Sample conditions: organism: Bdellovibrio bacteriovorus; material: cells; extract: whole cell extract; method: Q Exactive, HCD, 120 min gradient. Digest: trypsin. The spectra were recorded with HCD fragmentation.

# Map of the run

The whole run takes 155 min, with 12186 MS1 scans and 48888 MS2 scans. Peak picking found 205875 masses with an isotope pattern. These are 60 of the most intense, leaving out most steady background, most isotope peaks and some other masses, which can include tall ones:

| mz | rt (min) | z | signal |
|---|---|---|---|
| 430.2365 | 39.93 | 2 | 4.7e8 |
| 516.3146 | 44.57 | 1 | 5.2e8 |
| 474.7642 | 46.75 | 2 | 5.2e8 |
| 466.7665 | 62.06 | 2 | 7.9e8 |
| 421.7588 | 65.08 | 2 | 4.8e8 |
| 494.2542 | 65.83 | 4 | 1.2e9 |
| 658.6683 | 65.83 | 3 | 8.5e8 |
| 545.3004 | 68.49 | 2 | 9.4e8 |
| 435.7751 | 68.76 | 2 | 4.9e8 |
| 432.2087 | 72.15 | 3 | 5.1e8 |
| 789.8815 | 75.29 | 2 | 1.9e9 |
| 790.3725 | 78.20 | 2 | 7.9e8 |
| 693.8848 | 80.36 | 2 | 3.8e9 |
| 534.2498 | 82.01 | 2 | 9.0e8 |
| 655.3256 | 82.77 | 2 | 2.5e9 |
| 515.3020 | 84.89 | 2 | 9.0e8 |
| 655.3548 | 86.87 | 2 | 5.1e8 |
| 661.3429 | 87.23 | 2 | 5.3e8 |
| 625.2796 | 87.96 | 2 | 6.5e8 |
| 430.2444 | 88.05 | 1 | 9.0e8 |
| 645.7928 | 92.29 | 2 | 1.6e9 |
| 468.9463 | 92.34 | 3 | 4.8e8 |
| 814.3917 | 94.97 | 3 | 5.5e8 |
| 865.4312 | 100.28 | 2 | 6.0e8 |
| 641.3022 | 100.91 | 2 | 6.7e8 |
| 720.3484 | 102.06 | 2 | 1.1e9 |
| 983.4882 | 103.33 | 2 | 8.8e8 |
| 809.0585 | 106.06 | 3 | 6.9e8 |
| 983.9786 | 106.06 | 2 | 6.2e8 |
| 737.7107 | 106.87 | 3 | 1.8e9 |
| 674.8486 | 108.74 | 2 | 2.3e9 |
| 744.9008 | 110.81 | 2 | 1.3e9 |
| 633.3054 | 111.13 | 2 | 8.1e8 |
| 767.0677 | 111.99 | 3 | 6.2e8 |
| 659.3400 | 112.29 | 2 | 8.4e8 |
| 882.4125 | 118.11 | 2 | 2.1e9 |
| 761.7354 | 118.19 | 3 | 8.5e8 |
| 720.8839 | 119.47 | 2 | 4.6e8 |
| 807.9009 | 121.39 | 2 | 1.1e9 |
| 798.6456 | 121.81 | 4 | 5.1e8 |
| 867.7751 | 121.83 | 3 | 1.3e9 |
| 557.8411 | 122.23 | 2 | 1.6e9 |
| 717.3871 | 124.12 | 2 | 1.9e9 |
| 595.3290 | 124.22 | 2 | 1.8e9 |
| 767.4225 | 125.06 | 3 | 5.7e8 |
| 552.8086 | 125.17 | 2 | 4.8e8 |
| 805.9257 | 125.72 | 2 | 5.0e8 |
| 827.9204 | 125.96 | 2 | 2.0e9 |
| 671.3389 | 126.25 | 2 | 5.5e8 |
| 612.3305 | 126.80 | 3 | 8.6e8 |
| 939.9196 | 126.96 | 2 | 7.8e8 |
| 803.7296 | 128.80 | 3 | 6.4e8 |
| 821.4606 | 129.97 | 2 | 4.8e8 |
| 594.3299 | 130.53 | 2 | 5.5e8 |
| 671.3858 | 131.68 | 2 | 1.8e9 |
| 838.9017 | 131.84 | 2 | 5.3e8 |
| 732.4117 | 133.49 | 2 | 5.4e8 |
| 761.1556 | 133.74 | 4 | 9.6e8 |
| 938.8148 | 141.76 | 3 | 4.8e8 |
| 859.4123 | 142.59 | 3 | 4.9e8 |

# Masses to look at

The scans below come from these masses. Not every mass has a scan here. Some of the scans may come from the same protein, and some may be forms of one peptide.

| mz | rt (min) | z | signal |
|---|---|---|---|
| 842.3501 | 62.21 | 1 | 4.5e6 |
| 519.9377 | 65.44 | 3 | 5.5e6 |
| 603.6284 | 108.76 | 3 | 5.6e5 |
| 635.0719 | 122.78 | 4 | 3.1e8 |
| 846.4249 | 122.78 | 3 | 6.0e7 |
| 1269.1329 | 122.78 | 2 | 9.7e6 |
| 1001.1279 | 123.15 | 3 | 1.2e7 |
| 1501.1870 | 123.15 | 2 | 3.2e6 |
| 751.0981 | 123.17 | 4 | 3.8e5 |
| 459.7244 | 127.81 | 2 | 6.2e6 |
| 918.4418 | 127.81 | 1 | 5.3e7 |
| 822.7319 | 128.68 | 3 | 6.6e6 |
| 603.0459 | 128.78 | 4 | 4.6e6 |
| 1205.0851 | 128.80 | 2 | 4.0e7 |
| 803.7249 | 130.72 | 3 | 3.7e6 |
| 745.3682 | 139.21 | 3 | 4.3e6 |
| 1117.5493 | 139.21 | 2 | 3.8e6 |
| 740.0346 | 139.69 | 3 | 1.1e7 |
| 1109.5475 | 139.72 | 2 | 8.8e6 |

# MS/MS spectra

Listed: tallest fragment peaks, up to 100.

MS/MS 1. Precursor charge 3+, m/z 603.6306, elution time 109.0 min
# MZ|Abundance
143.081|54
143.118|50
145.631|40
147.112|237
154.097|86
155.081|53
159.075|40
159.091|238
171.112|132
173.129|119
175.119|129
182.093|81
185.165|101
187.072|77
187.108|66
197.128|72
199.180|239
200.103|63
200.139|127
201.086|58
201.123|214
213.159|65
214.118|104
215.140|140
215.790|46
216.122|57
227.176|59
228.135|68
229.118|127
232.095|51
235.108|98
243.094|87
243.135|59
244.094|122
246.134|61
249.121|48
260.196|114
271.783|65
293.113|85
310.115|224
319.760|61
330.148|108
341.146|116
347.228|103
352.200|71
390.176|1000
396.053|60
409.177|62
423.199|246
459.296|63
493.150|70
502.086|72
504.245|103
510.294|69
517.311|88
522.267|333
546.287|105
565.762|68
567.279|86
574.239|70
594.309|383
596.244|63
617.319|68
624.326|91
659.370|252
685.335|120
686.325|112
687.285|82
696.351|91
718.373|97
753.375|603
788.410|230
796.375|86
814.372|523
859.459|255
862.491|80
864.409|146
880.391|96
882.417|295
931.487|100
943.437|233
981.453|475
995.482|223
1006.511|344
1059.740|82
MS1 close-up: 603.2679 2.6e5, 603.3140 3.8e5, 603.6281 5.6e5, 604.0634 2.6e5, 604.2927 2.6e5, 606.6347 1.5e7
Interpreted peaks: y1 +K 147.112, y2 +L 260.196, y3 +S 347.228, y4 +Y 510.294, y6 +GE 696.351, y7 +G 753.375, y8 +E 882.417, b3 +GHD 310.115, b4 +L 423.199, b5 +V 522.267, b6 +Y 685.335, b7 +E 814.372, y8-H2O 864.409, int. EGG 244.094
Match: GHDLVYELEGGEYSLK [0.99]
From: Type II secretion system core protein G (Bd1591, Q6MMN5)

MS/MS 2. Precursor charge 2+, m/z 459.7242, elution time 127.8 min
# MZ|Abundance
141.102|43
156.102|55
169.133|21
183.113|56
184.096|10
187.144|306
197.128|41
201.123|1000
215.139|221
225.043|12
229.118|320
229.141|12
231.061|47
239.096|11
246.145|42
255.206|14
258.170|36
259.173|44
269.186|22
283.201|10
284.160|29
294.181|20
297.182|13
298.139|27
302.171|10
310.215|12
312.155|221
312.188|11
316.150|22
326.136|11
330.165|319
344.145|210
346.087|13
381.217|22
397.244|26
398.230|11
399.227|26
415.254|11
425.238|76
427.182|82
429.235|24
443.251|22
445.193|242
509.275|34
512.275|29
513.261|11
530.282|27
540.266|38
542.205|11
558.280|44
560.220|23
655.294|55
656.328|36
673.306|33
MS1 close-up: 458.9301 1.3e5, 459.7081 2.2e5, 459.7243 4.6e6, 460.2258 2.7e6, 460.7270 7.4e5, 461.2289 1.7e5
Interpreted peaks: y2 +LN 246.145, b2 +DI 229.118, b3 +T 330.165, b4 +L 443.251, b5 +D 558.280, b6 +D 673.306, y3-NH3 344.145, b3-H2O 312.155, b4-H2O 425.238, b5-H2O 540.266, b6-H2O 655.294, a2 201.123, a3 302.171, a4 415.254, a5 530.282, int. IT-CO 187.144, int. IT-H2O 197.128, int. IT 215.139, int. DD 231.061, int. TLDD 445.193
Match: DITLDDLN [0.98]
From: Type II secretion system core protein G (Bd1591, Q6MMN5)

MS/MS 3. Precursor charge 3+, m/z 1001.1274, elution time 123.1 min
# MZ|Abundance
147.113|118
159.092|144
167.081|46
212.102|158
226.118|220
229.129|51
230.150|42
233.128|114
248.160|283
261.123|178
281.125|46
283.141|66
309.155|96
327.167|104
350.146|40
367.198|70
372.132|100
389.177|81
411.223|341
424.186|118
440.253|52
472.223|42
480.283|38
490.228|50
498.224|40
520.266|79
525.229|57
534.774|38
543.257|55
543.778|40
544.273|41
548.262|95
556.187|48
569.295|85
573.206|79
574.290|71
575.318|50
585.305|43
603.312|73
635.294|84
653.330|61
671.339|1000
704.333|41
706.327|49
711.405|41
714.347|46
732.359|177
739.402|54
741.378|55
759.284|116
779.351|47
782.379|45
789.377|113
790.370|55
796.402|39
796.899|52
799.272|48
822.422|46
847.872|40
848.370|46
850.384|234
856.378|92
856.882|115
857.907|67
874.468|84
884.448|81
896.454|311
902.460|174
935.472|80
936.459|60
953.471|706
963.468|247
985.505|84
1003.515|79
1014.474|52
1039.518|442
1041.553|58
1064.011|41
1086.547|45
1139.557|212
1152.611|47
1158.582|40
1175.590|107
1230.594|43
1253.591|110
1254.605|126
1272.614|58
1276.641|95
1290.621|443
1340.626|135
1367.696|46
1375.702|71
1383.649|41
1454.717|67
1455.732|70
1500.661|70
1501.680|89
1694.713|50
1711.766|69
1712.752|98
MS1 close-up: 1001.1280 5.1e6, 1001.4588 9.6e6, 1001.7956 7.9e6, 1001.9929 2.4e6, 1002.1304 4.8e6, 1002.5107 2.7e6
Interpreted peaks: y1 +K 147.113, y2 +T 248.160, y3 +Y 411.223, y4 +Y 574.290, y5 +P 671.339, y7 +PQ 896.454, y8 +G 953.471, y9 +W 1139.557, y10 +N 1253.591, y11 +S 1340.626, y12 +C[Carbamidomethyl] 1500.661, y14 +PN 1711.766, y14^2+ 856.378, b2 +YP 261.123, b3 +Q 389.177, b4 +T 490.228, b5 +L 603.312, b6 +E 732.359, b7 +G 789.377, b8 +L 902.460, b9 +T 1003.515, b11 +TA 1175.590, b12 +D 1290.621, y2-H2O 230.150, y5-H2O 653.330, y5-H2O^2+ 327.167, y6-NH3 782.379, y14-NH3 1694.713, y14-NH3^2+ 847.872, b4-H2O 472.223, b5-H2O 585.305, b6-H2O 714.347, b8-H2O 884.448, b9-H2O 985.505, b10-H2O 1086.547, b12-H2O 1272.614, a2 233.128, a5 575.318, a8 874.468, int. PN 212.102, int. PQ 226.118, int. GPQ 283.141, int. PNC[Carbamidomethyl] 372.132, int. PYY 424.186, int. PQTL 440.253, int. PQTLE 569.295, int. PNC[Carbamidomethyl]SN 573.206, int. PNC[Carbamidomethyl]SNW 759.284, imm(W) 159.092, y14-NH3^2+ isotope 848.370, y14^2+ isotope 856.882
Match: YPQTLEGLTTADPNC[Carbamidomethyl]SNWGPQPYYTK [0.99]
From: Type II secretion system core protein G (Bd1591, Q6MMN5)

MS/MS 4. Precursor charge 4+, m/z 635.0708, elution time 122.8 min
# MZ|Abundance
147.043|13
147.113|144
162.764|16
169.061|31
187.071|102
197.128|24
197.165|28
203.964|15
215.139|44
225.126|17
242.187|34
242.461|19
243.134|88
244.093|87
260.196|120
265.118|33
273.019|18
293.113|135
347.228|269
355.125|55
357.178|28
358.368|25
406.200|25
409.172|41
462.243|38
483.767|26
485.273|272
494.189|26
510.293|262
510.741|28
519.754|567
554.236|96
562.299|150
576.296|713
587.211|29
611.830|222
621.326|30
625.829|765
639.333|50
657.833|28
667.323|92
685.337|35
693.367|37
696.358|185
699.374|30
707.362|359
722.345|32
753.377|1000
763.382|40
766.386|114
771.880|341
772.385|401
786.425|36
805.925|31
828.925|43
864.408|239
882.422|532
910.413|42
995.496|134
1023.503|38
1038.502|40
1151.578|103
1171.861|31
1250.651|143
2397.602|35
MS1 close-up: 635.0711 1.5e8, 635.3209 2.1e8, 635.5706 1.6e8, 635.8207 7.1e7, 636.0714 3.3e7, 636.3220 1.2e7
Against scan 1, the neutral mass is about 728.38 Da heavier. Recurring here: that scan's y1, y2, y3, y4, y6, y7 and y8. Moved by the same mass: that scan's b3 to 1038.502 (b9 here), b4 to 1151.578 (b10 here), b5 to 1250.651 (b11 here).
Interpreted peaks: y1 +K 147.113, y2 +L 260.196, y3 +S 347.228, y4 +Y 510.293, y5 +E 639.333, y6 +G 696.358, y7 +G 753.377, y8 +E 882.422, y9 +L 995.496, b2 +KL 242.187, b4 +QD 485.273, b7 +PFG 786.425, b8^2+ +H 462.243, b9 +D 1038.502, b9^2+ 519.754, b10 +L 1151.578, b10^2+ 576.296, b11 +V 1250.651, b11^2+ 625.829, b12^2+ +Y 707.362, b13^2+ +E 771.880, y5-H2O 621.326, y8-H2O 864.408, y12-NH3^2+ 685.337, b9-H2O^2+ 510.741, int. EG-H2O 169.061, int. EG 187.071, int. EL-CO 215.139, int. EL-H2O 225.126, int. EL 243.134, int. QD 244.093, int. YE-CO 265.118, int. YE 293.113, int. LQD 357.178, int. YEL 406.200, int. PFGHD 554.236, int. PFGHDL 667.323, b13^2+ isotope 772.385
Match: KLQDPFGHDLVYELEGGEYSLK [0.99]
From: Type II secretion system core protein G (Bd1591, Q6MMN5)

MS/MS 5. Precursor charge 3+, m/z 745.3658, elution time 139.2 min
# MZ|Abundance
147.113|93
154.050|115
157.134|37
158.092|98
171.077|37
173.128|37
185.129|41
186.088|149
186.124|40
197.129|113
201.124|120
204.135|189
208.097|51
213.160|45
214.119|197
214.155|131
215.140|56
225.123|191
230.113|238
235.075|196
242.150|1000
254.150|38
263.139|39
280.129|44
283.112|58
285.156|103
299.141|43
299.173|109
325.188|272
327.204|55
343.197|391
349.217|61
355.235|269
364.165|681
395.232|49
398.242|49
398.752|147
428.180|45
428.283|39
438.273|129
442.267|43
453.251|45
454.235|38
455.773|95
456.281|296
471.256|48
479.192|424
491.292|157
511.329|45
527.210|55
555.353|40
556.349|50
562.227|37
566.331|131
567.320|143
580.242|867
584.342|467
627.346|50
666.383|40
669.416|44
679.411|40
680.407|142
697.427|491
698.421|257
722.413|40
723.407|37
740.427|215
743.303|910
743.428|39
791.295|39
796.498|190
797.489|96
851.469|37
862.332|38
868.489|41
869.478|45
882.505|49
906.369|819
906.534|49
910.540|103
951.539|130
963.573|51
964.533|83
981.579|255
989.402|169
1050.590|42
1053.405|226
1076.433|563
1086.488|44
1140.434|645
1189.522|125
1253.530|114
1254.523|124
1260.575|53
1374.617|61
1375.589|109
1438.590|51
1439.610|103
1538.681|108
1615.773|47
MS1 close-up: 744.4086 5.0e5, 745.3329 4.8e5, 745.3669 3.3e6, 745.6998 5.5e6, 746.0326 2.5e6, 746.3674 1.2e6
Interpreted peaks: y1 +K 147.113, y2 +G 204.135, y3 +C[Carbamidomethyl] 364.165, y4 +D 479.192, y5 +T 580.242, y6 +Y 743.303, y7 +Y 906.369, y8 +M[Oxidation] 1053.405, y8^2+ 527.210, y9 +S 1140.434, y10 +L 1253.530, y12 +NA 1438.590, b2 +IQ 242.150, b3 +L 355.235, b4 +T 456.281, b5 +Q 584.342, b6 +I 697.427, b7 +V 796.498, b8 +N 910.540, b9 +A 981.579, y2-H2O 186.124, y5-H2O 562.227, y8-CH4SO 989.402, y9-CH4SO 1076.433, y10-CH4SO 1189.522, b2-NH3 225.123, b4-H2O 438.273, b5-H2O 566.331, b5-NH3 567.320, b6-H2O 679.411, b6-NH3 680.407, b9-H2O 963.573, a2 214.155, a5 556.349, int. AL-CO 157.134, int. NA-CO 158.092, int. LS-CO 173.128, int. AL 185.129, int. NA 186.088, int. LT-H2O 197.129, int. LS 201.124, int. IV 213.160, int. VN 214.119, int. LT 215.140, int. TQ 230.113, int. SM[Oxidation] 235.075, int. VNA 285.156, int. NAL 299.173, int. QLT-H2O 325.188, int. IVN 327.204, int. QLT 343.197, int. IVNA 398.242, int. YYT 428.180, int. TQIV 442.267, int. QLTQ 471.256, y10 isotope 1254.523
Match: IQLTQIVNALSM[Oxidation]YYTDC[Carbamidomethyl]GK [0.99]
From: Type II secretion system core protein G (Bd1591, Q6MMN5)

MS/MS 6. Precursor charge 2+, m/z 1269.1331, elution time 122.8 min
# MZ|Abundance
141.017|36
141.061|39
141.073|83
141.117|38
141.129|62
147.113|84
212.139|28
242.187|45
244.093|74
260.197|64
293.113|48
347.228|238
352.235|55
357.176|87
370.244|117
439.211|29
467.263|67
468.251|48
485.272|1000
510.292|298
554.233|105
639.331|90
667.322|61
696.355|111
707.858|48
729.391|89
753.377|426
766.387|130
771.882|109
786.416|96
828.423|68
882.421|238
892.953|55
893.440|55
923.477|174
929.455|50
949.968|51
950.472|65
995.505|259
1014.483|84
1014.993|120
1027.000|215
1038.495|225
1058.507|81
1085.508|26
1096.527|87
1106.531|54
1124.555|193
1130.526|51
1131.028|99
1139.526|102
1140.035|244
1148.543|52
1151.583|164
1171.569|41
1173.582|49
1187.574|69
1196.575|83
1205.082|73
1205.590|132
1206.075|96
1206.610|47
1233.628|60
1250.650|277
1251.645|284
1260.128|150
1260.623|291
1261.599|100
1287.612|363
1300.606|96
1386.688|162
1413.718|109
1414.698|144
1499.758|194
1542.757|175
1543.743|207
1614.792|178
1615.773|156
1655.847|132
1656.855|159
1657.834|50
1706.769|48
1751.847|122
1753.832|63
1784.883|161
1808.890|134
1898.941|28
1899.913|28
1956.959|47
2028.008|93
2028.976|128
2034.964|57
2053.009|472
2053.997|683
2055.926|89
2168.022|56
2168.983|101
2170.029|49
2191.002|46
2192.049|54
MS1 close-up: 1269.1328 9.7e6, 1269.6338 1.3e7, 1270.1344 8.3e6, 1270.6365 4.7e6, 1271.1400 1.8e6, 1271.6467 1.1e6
The same neutral mass as scan 4, at another charge and at about the same time. Shared peaks include scan 4's y2, y3, y4, y5, y6, y7, y8 and y9.
Interpreted peaks: y1 +K 147.113, y2 +L 260.197, y3 +S 347.228, y4 +Y 510.292, y5 +E 639.331, y6 +G 696.355, y7 +G 753.377, y8 +E 882.421, y9 +L 995.505, y10 +E 1124.555, y11 +Y 1287.612, y12 +V 1386.688, y13 +L 1499.758, y14 +D 1614.792, y15 +H 1751.847, y18 +PFG 2053.009, y18^2+ 1027.000, y19 +D 2168.022, y20^2+ +Q 1148.543, y21^2+ +L 1205.082, b2 +KL 242.187, b3 +Q 370.244, b4 +D 485.272, b6 +PF 729.391, b7 +G 786.416, b8 +H 923.477, b9 +D 1038.495, b10 +L 1151.583, b11 +V 1250.650, b12 +Y 1413.718, b13 +E 1542.757, b13^2+ 771.882, b14 +L 1655.847, b14^2+ 828.423, b15 +E 1784.883, b15^2+ 892.953, b17 +GG 1898.941, b17^2+ 949.968, b18^2+ +E 1014.483, b20^2+ +YS 1139.526, y10-H2O 1106.531, y18-H2O 2034.964, y20-NH3^2+ 1140.035, y21-NH3^2+ 1196.575, b3-H2O 352.235, b4-H2O 467.263, b4-NH3 468.251, b11-NH3 1233.628, b20-H2O^2+ 1130.526, b20-NH3^2+ 1131.028, b21-NH3^2+ 1187.574, precursor-H2O^2+ 1260.128, precursor-NH3^2+ 1260.623, int. QD 244.093, int. YE 293.113, int. LQD 357.176, int. PFGH 439.211, int. PFGHD 554.233, int. PFGHDL 667.322, b17^2+ isotope 950.472, b18^2+ isotope 1014.993, y21^2+ isotope 1205.590, b11 isotope 1251.645, b14 isotope 1656.855, y18 isotope 2053.997
Match: KLQDPFGHDLVYELEGGEYSLK [0.99]
From: Type II secretion system core protein G (Bd1591, Q6MMN5)

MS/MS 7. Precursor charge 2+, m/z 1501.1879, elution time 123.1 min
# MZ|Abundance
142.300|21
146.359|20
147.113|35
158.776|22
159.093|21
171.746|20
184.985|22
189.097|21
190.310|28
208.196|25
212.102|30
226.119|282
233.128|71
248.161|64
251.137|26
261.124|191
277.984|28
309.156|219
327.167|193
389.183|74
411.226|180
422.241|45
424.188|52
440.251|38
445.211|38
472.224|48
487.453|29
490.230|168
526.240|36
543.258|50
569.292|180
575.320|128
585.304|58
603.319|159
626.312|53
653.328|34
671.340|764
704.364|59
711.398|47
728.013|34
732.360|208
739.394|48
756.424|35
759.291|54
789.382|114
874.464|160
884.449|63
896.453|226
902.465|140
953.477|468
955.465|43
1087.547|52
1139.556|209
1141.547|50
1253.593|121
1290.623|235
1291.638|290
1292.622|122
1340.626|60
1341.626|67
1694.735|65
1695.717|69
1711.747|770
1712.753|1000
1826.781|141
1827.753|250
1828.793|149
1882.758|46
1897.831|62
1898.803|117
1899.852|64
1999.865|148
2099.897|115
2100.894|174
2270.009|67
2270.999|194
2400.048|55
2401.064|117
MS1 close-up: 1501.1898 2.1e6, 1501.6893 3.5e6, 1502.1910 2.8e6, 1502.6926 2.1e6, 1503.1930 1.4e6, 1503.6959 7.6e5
The same neutral mass as scan 3, at another charge and at about the same time. The peaks in common include that scan's y3, y5, y7, y8, y9, y10, y11 and y14.
Interpreted peaks: y1 +K 147.113, y2 +T 248.161, y3 +Y 411.226, y5 +PY 671.340, y7 +PQ 896.453, y8 +G 953.477, y9 +W 1139.556, y10 +N 1253.593, y11 +S 1340.626, y14 +PNC[Carbamidomethyl] 1711.747, y15 +D 1826.781, y16 +A 1897.831, y18 +TT 2099.897, y20 +GL 2270.009, b2 +YP 261.124, b3 +Q 389.183, b4 +T 490.230, b5 +L 603.319, b6 +E 732.360, b7 +G 789.382, b8 +L 902.465, b12 1290.623, y5-H2O 653.328, y14-NH3 1694.735, b4-H2O 472.224, b5-H2O 585.304, b8-H2O 884.449, b10-NH3 1087.547, a2 233.128, a5 575.320, a6 704.364, a8 874.464, int. PN 212.102, int. PQ 226.119, int. PQT-H2O 309.156, int. PQT 327.167, int. PYY 424.188, int. PQTL 440.251, int. PQTLE 569.292, int. PQTLEG 626.312, int. PNC[Carbamidomethyl]SNW 759.291, imm(W) 159.093, y11 isotope 1341.626, y14 isotope 1712.753, y18 isotope 2100.894
Match: YPQTLEGLTTADPNC[Carbamidomethyl]SNWGPQPYYTK [0.99]
From: Type II secretion system core protein G (Bd1591, Q6MMN5)

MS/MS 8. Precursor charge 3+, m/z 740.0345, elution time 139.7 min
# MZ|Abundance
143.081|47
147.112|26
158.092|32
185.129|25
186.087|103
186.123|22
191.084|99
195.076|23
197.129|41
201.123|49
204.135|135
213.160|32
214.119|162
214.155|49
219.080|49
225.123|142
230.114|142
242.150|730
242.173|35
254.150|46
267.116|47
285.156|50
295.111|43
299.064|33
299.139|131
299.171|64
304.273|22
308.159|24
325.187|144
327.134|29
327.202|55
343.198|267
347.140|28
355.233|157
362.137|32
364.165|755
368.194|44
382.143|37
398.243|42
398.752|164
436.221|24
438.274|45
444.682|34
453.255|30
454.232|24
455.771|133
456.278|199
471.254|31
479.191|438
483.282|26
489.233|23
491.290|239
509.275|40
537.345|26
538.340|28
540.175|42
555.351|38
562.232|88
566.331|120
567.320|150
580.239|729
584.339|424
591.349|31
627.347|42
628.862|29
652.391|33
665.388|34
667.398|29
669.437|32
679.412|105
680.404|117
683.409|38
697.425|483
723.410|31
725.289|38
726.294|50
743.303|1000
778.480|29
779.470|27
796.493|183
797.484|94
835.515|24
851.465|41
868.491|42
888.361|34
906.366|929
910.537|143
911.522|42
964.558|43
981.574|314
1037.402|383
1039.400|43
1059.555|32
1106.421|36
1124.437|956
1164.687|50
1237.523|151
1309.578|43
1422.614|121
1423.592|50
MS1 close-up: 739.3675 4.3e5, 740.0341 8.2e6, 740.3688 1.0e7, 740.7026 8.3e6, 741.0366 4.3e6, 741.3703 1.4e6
Against scan 5, this peptide measures about 15.99 Da lighter. Recurring here: scan 5's b9, y1, y2, y3, y4, y5, y6 and y7. Shifted by that mass: that scan's y8 to 1037.402, y9 to 1124.437, y10 to 1237.523, y12 to 1422.614.
Interpreted peaks: y1 +K 147.112, y2 +G 204.135, y3 +C[Carbamidomethyl] 364.165, y4 +D 479.191, y5 +T 580.239, y6 +Y 743.303, y7 +Y 906.366, y8 +M 1037.402, y9 +S 1124.437, y10 +L 1237.523, y12 +NA 1422.614, b2 +IQ 242.150, b3 +L 355.233, b4 +T 456.278, b5 +Q 584.339, b6 +I 697.425, b7 +V 796.493, b8 +N 910.537, b9 +A 981.574, y2-H2O 186.123, y3-NH3 347.140, y5-H2O 562.232, y6-H2O 725.289, y7-H2O 888.361, y7-H2O^2+ 444.682, y9-H2O 1106.421, b2-NH3 225.123, b4-H2O 438.274, b5-H2O 566.331, b6-H2O 679.412, b6-NH3 680.404, b7-H2O 778.480, b7-NH3 779.470, a2 214.155, int. NA-CO 158.092, int. AL 185.129, int. NA 186.087, int. SM-CO 191.084, int. LS 201.123, int. IV 213.160, int. VN 214.119, int. SM 219.080, int. TQ 230.114, int. MY-CO 267.116, int. VNA 285.156, int. MY 295.111, int. YY-CO 299.139, int. NAL 299.171, int. QLT-H2O 325.187, int. YY 327.134, int. IVN 327.202, int. QLT 343.198, int. SMY 382.143, int. IVNA 398.243, int. QLTQ 471.254, int. YTDC[Carbamidomethyl] 540.175
Match: IQLTQIVNALSMYYTDC[Carbamidomethyl]GK [0.99]
From: Type II secretion system core protein G (Bd1591, Q6MMN5)

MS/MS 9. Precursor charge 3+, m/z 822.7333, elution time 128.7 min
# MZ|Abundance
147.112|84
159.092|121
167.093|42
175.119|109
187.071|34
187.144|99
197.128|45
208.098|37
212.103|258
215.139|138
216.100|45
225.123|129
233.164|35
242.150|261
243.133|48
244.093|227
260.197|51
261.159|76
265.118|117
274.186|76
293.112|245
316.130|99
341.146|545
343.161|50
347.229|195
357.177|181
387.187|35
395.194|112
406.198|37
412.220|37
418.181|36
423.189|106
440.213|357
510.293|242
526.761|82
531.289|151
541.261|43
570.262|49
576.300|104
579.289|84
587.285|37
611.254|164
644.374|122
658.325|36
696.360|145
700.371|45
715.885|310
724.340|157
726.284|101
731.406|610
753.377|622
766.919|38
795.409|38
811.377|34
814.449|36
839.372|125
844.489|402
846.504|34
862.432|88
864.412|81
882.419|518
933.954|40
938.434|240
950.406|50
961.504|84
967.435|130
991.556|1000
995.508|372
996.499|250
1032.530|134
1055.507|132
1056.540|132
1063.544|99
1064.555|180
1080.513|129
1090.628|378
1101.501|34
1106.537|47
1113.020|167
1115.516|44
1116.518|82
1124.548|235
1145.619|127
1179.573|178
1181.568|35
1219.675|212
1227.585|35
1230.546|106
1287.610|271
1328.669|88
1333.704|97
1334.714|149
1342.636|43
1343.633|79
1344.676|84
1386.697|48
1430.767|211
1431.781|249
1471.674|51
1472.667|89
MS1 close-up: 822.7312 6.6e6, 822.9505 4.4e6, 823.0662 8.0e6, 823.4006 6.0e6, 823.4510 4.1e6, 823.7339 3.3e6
Against scan 6, this peptide measures about 71.07 Da lighter. The peaks in common include scan 6's y4, y6, y7, y8, y9, y10, y11 and y12. Moved by the same mass: scan 6's b6 to 658.325, b9 to 967.435 (b8 here), b10 to 1080.513 (b9 here), b11 to 1179.573 (b10 here), b12 to 1342.636 (b11 here).
Interpreted peaks: y1 +K 147.112, y2 +L 260.197, y3 +S 347.229, y4 +Y 510.293, y6 +GE 696.360, y7 +G 753.377, y8 +E 882.419, y9 +L 995.508, y10 +E 1124.548, y11 +Y 1287.610, y12 +V 1386.697, y18^2+ 1055.507, y19^2+ +D 1113.020, b2 +LQ 242.150, b3 +D 357.177, b6 +PFG 658.325, b8 +H[Carbamidomethyl]D 967.435, b9 +L 1080.513, b10 +V 1179.573, b11 +Y 1342.636, b12 +E 1471.674, y8-H2O 864.412, y10-H2O 1106.537, b2-NH3 225.123, b8-NH3 950.406, int. EGG 244.093, int. QDP 341.146, int. YEL 406.198, int. PFGH[Carbamidomethyl]D 611.254, int. PFGH[Carbamidomethyl]DL 724.340, b12 isotope 1472.667
Match: LQDPFGH[Carbamidomethyl]DLVYELEGGEYSLK [0.65]; LQDPFGHD[Carbamidomethyl]LVYELEGGEYSLK [0.10]
From: Type II secretion system core protein G (Bd1591, Q6MMN5), if the peptide is right

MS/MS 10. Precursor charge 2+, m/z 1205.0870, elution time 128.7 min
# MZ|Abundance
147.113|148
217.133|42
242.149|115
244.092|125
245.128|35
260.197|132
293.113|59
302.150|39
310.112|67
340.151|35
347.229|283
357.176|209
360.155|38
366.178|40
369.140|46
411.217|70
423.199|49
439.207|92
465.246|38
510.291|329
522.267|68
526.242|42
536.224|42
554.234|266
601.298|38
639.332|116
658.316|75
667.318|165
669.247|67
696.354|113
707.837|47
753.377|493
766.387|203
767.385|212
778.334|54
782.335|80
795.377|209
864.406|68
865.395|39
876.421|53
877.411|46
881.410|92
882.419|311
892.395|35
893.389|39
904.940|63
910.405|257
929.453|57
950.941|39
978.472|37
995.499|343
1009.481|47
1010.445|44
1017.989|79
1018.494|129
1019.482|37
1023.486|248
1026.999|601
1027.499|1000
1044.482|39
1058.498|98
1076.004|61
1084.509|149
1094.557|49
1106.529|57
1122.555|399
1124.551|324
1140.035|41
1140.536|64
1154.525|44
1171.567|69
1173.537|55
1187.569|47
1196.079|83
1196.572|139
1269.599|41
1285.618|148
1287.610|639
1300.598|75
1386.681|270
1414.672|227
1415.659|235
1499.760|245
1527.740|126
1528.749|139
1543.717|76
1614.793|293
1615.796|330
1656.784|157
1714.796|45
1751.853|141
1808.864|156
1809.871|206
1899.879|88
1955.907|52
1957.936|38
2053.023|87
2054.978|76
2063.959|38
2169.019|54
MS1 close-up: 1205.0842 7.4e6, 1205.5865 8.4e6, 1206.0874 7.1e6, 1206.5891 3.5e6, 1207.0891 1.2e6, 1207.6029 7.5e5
Relative to scan 6, this peptide measures about 128.09 Da lighter. The peaks in common include scan 6's y9, y10, y11, y12, y13, y14, y15 and y18^2+. Shifted by that mass: that scan's b3 to 242.149 (b2 here), b4 to 357.176 (b3 here), b6 to 601.298 (b5 here), b7 to 658.316 (b6 here), b8 to 795.377 (b7 here).
Interpreted peaks: y1 +K 147.113, y2 +L 260.197, y3 +S 347.229, y4 +Y 510.291, y5 +E 639.332, y6 +G 696.354, y7 +G 753.377, y8 +E 882.419, y9 +L 995.499, y10 +E 1124.551, y11 +Y 1287.610, y12 +V 1386.681, y13 +L 1499.760, y14 +D 1614.793, y15 +H 1751.853, y15^2+ 876.421, y16 +G 1808.864, y16^2+ 904.940, y17^2+ +F 978.472, y18^2+ +P 1026.999, y19^2+ +D 1084.509, b2 +LQ 242.149, b3 +D 357.176, b5 +PF 601.298, b6 +G 658.316, b7 +H 795.377, b8 +D 910.405, b9 +L 1023.486, b10 +V 1122.555, b11 +Y 1285.618, b12 +E 1414.672, b12^2+ 707.837, b13 +L 1527.740, b14 +E 1656.784, b17 +GGE 1899.879, y8-H2O 864.406, y8-NH3 865.395, y10-H2O 1106.529, y11-H2O 1269.599, y18-H2O^2+ 1017.989, y18-NH3^2+ 1018.494, y19-NH3^2+ 1076.004, y20-NH3^2+ 1140.035, b3-NH3 340.151, b8-H2O 892.395, b8-NH3 893.389, b16-NH3^2+ 877.411, a7 767.385, a10 1094.557, precursor-H2O^2+ 1196.079, precursor-NH3^2+ 1196.572, int. PF-CO 217.133, int. QD 244.092, int. PF 245.128, int. YE 293.113, int. PFG 302.150, int. GHD 310.112, int. DPF 360.155, int. HDL 366.178, int. GHDL 423.199, int. PFGH 439.207, int. HDLV 465.246, int. PFGHD 554.234, int. PFGHDL 667.318, y18^2+ isotope 1027.499, y20-NH3^2+ isotope 1140.536, b13 isotope 1528.749, y14 isotope 1615.796, y16 isotope 1809.871
Match: LQDPFGHDLVYELEGGEYSLK [0.99]
From: Type II secretion system core protein G (Bd1591, Q6MMN5)

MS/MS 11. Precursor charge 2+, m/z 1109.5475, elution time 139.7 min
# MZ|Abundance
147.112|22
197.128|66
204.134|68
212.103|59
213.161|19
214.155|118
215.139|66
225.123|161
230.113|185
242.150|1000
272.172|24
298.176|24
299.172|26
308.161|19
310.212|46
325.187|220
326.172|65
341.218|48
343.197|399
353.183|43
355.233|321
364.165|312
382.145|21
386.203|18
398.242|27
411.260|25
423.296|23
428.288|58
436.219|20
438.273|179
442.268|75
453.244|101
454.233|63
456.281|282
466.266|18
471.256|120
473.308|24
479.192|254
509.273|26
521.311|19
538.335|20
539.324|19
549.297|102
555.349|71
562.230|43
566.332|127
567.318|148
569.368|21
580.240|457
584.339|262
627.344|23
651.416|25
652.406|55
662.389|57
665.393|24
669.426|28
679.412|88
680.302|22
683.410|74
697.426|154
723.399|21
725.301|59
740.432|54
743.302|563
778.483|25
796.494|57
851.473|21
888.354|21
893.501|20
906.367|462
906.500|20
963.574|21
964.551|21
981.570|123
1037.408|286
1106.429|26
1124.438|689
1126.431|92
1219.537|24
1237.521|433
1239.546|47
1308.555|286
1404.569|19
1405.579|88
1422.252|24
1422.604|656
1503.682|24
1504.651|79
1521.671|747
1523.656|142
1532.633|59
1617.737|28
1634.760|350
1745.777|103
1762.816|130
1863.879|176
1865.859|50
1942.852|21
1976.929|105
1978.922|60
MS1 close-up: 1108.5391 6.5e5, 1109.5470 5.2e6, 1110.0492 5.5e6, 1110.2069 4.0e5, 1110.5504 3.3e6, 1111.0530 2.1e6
Same neutral mass as scan 8, at another charge and at about the same time. Shared peaks include scan 8's y4, y5, y6, y7, y8, y9, y10 and y12.
Interpreted peaks: y1 +K 147.112, y2 +G 204.134, y3 +C[Carbamidomethyl] 364.165, y4 +D 479.192, y5 +T 580.240, y6 +Y 743.302, y7 +Y 906.367, y8 +M 1037.408, y9 +S 1124.438, y10 +L 1237.521, y11 +A 1308.555, y12 +N 1422.604, y13 +V 1521.671, y14 +I 1634.760, y15 +Q 1762.816, y17 +LT 1976.929, b2 +IQ 242.150, b3 +L 355.233, b4 +T 456.281, b5 +Q 584.339, b6 +I 697.426, b7 +V 796.494, b9 +NA 981.570, y5-H2O 562.230, y7-H2O 888.354, y9-H2O 1106.429, y12-NH3 1405.579, y13-NH3 1504.651, y14-NH3 1617.737, y15-NH3 1745.777, b2-NH3 225.123, b4-H2O 438.273, b5-H2O 566.332, b5-NH3 567.318, b6-H2O 679.412, b7-H2O 778.483, b8-NH3 893.501, b9-NH3 964.551, a2 214.155, a4 428.288, a6 669.426, int. LT-H2O 197.128, int. TQ-H2O 212.103, int. IV 213.161, int. LT 215.139, int. TQ 230.113, int. NAL 299.172, int. QLT-H2O 325.187, int. QIV 341.218, int. QLT 343.197, int. SMY 382.145, int. NALS 386.203, int. IVNA 398.242, int. TQIV 442.268, int. QLTQ 471.256
Match: IQLTQIVNALSMYYTDC[Carbamidomethyl]GK [0.99]
From: Type II secretion system core protein G (Bd1591, Q6MMN5)

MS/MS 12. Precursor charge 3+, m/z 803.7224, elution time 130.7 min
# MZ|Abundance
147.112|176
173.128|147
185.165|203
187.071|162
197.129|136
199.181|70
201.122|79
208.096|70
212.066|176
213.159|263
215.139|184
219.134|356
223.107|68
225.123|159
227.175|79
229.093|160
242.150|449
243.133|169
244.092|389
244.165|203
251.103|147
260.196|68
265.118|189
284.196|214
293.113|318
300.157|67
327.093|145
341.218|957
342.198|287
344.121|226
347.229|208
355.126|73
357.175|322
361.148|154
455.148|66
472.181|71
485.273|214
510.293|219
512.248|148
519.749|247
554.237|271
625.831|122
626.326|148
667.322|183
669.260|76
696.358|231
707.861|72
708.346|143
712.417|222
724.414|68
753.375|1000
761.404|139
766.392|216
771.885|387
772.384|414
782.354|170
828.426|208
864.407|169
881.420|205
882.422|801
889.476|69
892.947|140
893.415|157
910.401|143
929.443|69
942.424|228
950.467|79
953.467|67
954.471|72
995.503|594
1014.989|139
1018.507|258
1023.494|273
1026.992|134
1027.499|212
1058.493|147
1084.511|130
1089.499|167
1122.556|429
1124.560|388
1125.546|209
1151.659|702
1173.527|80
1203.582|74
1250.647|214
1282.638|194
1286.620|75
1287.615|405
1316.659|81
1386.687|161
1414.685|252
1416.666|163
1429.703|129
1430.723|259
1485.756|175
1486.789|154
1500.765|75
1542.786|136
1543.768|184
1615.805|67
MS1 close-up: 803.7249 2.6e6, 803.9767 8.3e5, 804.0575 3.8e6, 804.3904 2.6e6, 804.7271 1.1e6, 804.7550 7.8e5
The same neutral mass as scan 10, at another charge, but 2 min later. The peaks in common include scan 10's y7, y8, y9, y10, y11, y12, y18^2+ and y19^2+.
Interpreted peaks: y1 +K 147.112, y2 +L 260.196, y3 +S 347.229, y4 +Y 510.293, y6 +GE 696.358, y7 +G 753.375, y8 +E 882.422, y9 +L 995.503, y10 +E 1124.560, y11 +Y 1287.615, y12 +V 1386.687, y18^2+ 1026.992, y19^2+ +D 1084.511, b2 +LQ 242.150, b3 +D 357.175, b8 910.401, b9 +L 1023.494, b9^2+ 512.248, b10 +V 1122.556, b12 +YE 1414.685, y8-H2O 864.407, b2-NH3 225.123, int. EGG 244.092, int. LEG 300.157, int. PFGHD 554.237, int. PFGHDL 667.322, y18^2+ isotope 1027.499
Match: LQDPFGHDLVYELEGGEYSLK [0.99]
From: Type II secretion system core protein G (Bd1591, Q6MMN5)

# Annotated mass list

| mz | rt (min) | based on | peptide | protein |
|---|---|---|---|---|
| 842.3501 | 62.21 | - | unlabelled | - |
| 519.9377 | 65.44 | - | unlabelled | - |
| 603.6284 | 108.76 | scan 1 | GHDLVYELEGGEYSLK | Type II secretion system core protein G (Q6MMN5) |
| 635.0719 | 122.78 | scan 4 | KLQDPFGHDLVYELEGGEYSLK | Type II secretion system core protein G (Q6MMN5) |
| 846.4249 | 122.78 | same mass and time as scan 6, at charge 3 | KLQDPFGHDLVYELEGGEYSLK | Type II secretion system core protein G (Q6MMN5) |
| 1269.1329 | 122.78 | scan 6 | KLQDPFGHDLVYELEGGEYSLK | Type II secretion system core protein G (Q6MMN5) |
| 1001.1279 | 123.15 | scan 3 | YPQTLEGLTTADPNC[Carbamidomethyl]SNWGPQPYYTK | Type II secretion system core protein G (Q6MMN5) |
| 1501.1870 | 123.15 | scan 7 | YPQTLEGLTTADPNC[Carbamidomethyl]SNWGPQPYYTK | Type II secretion system core protein G (Q6MMN5) |
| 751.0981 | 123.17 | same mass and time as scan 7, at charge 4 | YPQTLEGLTTADPNC[Carbamidomethyl]SNWGPQPYYTK | Type II secretion system core protein G (Q6MMN5) |
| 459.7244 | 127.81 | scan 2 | DITLDDLN | Type II secretion system core protein G (Q6MMN5) |
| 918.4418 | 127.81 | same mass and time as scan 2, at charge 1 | DITLDDLN | Type II secretion system core protein G (Q6MMN5) |
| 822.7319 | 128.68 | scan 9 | LQDPFGH[Carbamidomethyl]DLVYELEGGEYSLK (uncertain) | Type II secretion system core protein G (Q6MMN5), if the peptide is right |
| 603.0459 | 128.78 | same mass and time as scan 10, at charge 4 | LQDPFGHDLVYELEGGEYSLK | Type II secretion system core protein G (Q6MMN5) |
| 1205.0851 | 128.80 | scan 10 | LQDPFGHDLVYELEGGEYSLK | Type II secretion system core protein G (Q6MMN5) |
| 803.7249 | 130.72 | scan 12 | LQDPFGHDLVYELEGGEYSLK | Type II secretion system core protein G (Q6MMN5) |
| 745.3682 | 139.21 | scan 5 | IQLTQIVNALSM[Oxidation]YYTDC[Carbamidomethyl]GK | Type II secretion system core protein G (Q6MMN5) |
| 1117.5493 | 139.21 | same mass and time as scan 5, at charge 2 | IQLTQIVNALSM[Oxidation]YYTDC[Carbamidomethyl]GK | Type II secretion system core protein G (Q6MMN5) |
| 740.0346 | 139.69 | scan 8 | IQLTQIVNALSMYYTDC[Carbamidomethyl]GK | Type II secretion system core protein G (Q6MMN5) |
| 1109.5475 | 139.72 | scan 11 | IQLTQIVNALSMYYTDC[Carbamidomethyl]GK | Type II secretion system core protein G (Q6MMN5) |

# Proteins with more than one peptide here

- Scans 1, 2, 3, 4, 5, 6, 7, 8, 10, 11 and 12: 6 peptides of Type II secretion system core protein G (Bd1591, Q6MMN5). These scans cover residues 47-113 and 129-136 of its 136 residues. Scan 9 may belong here too.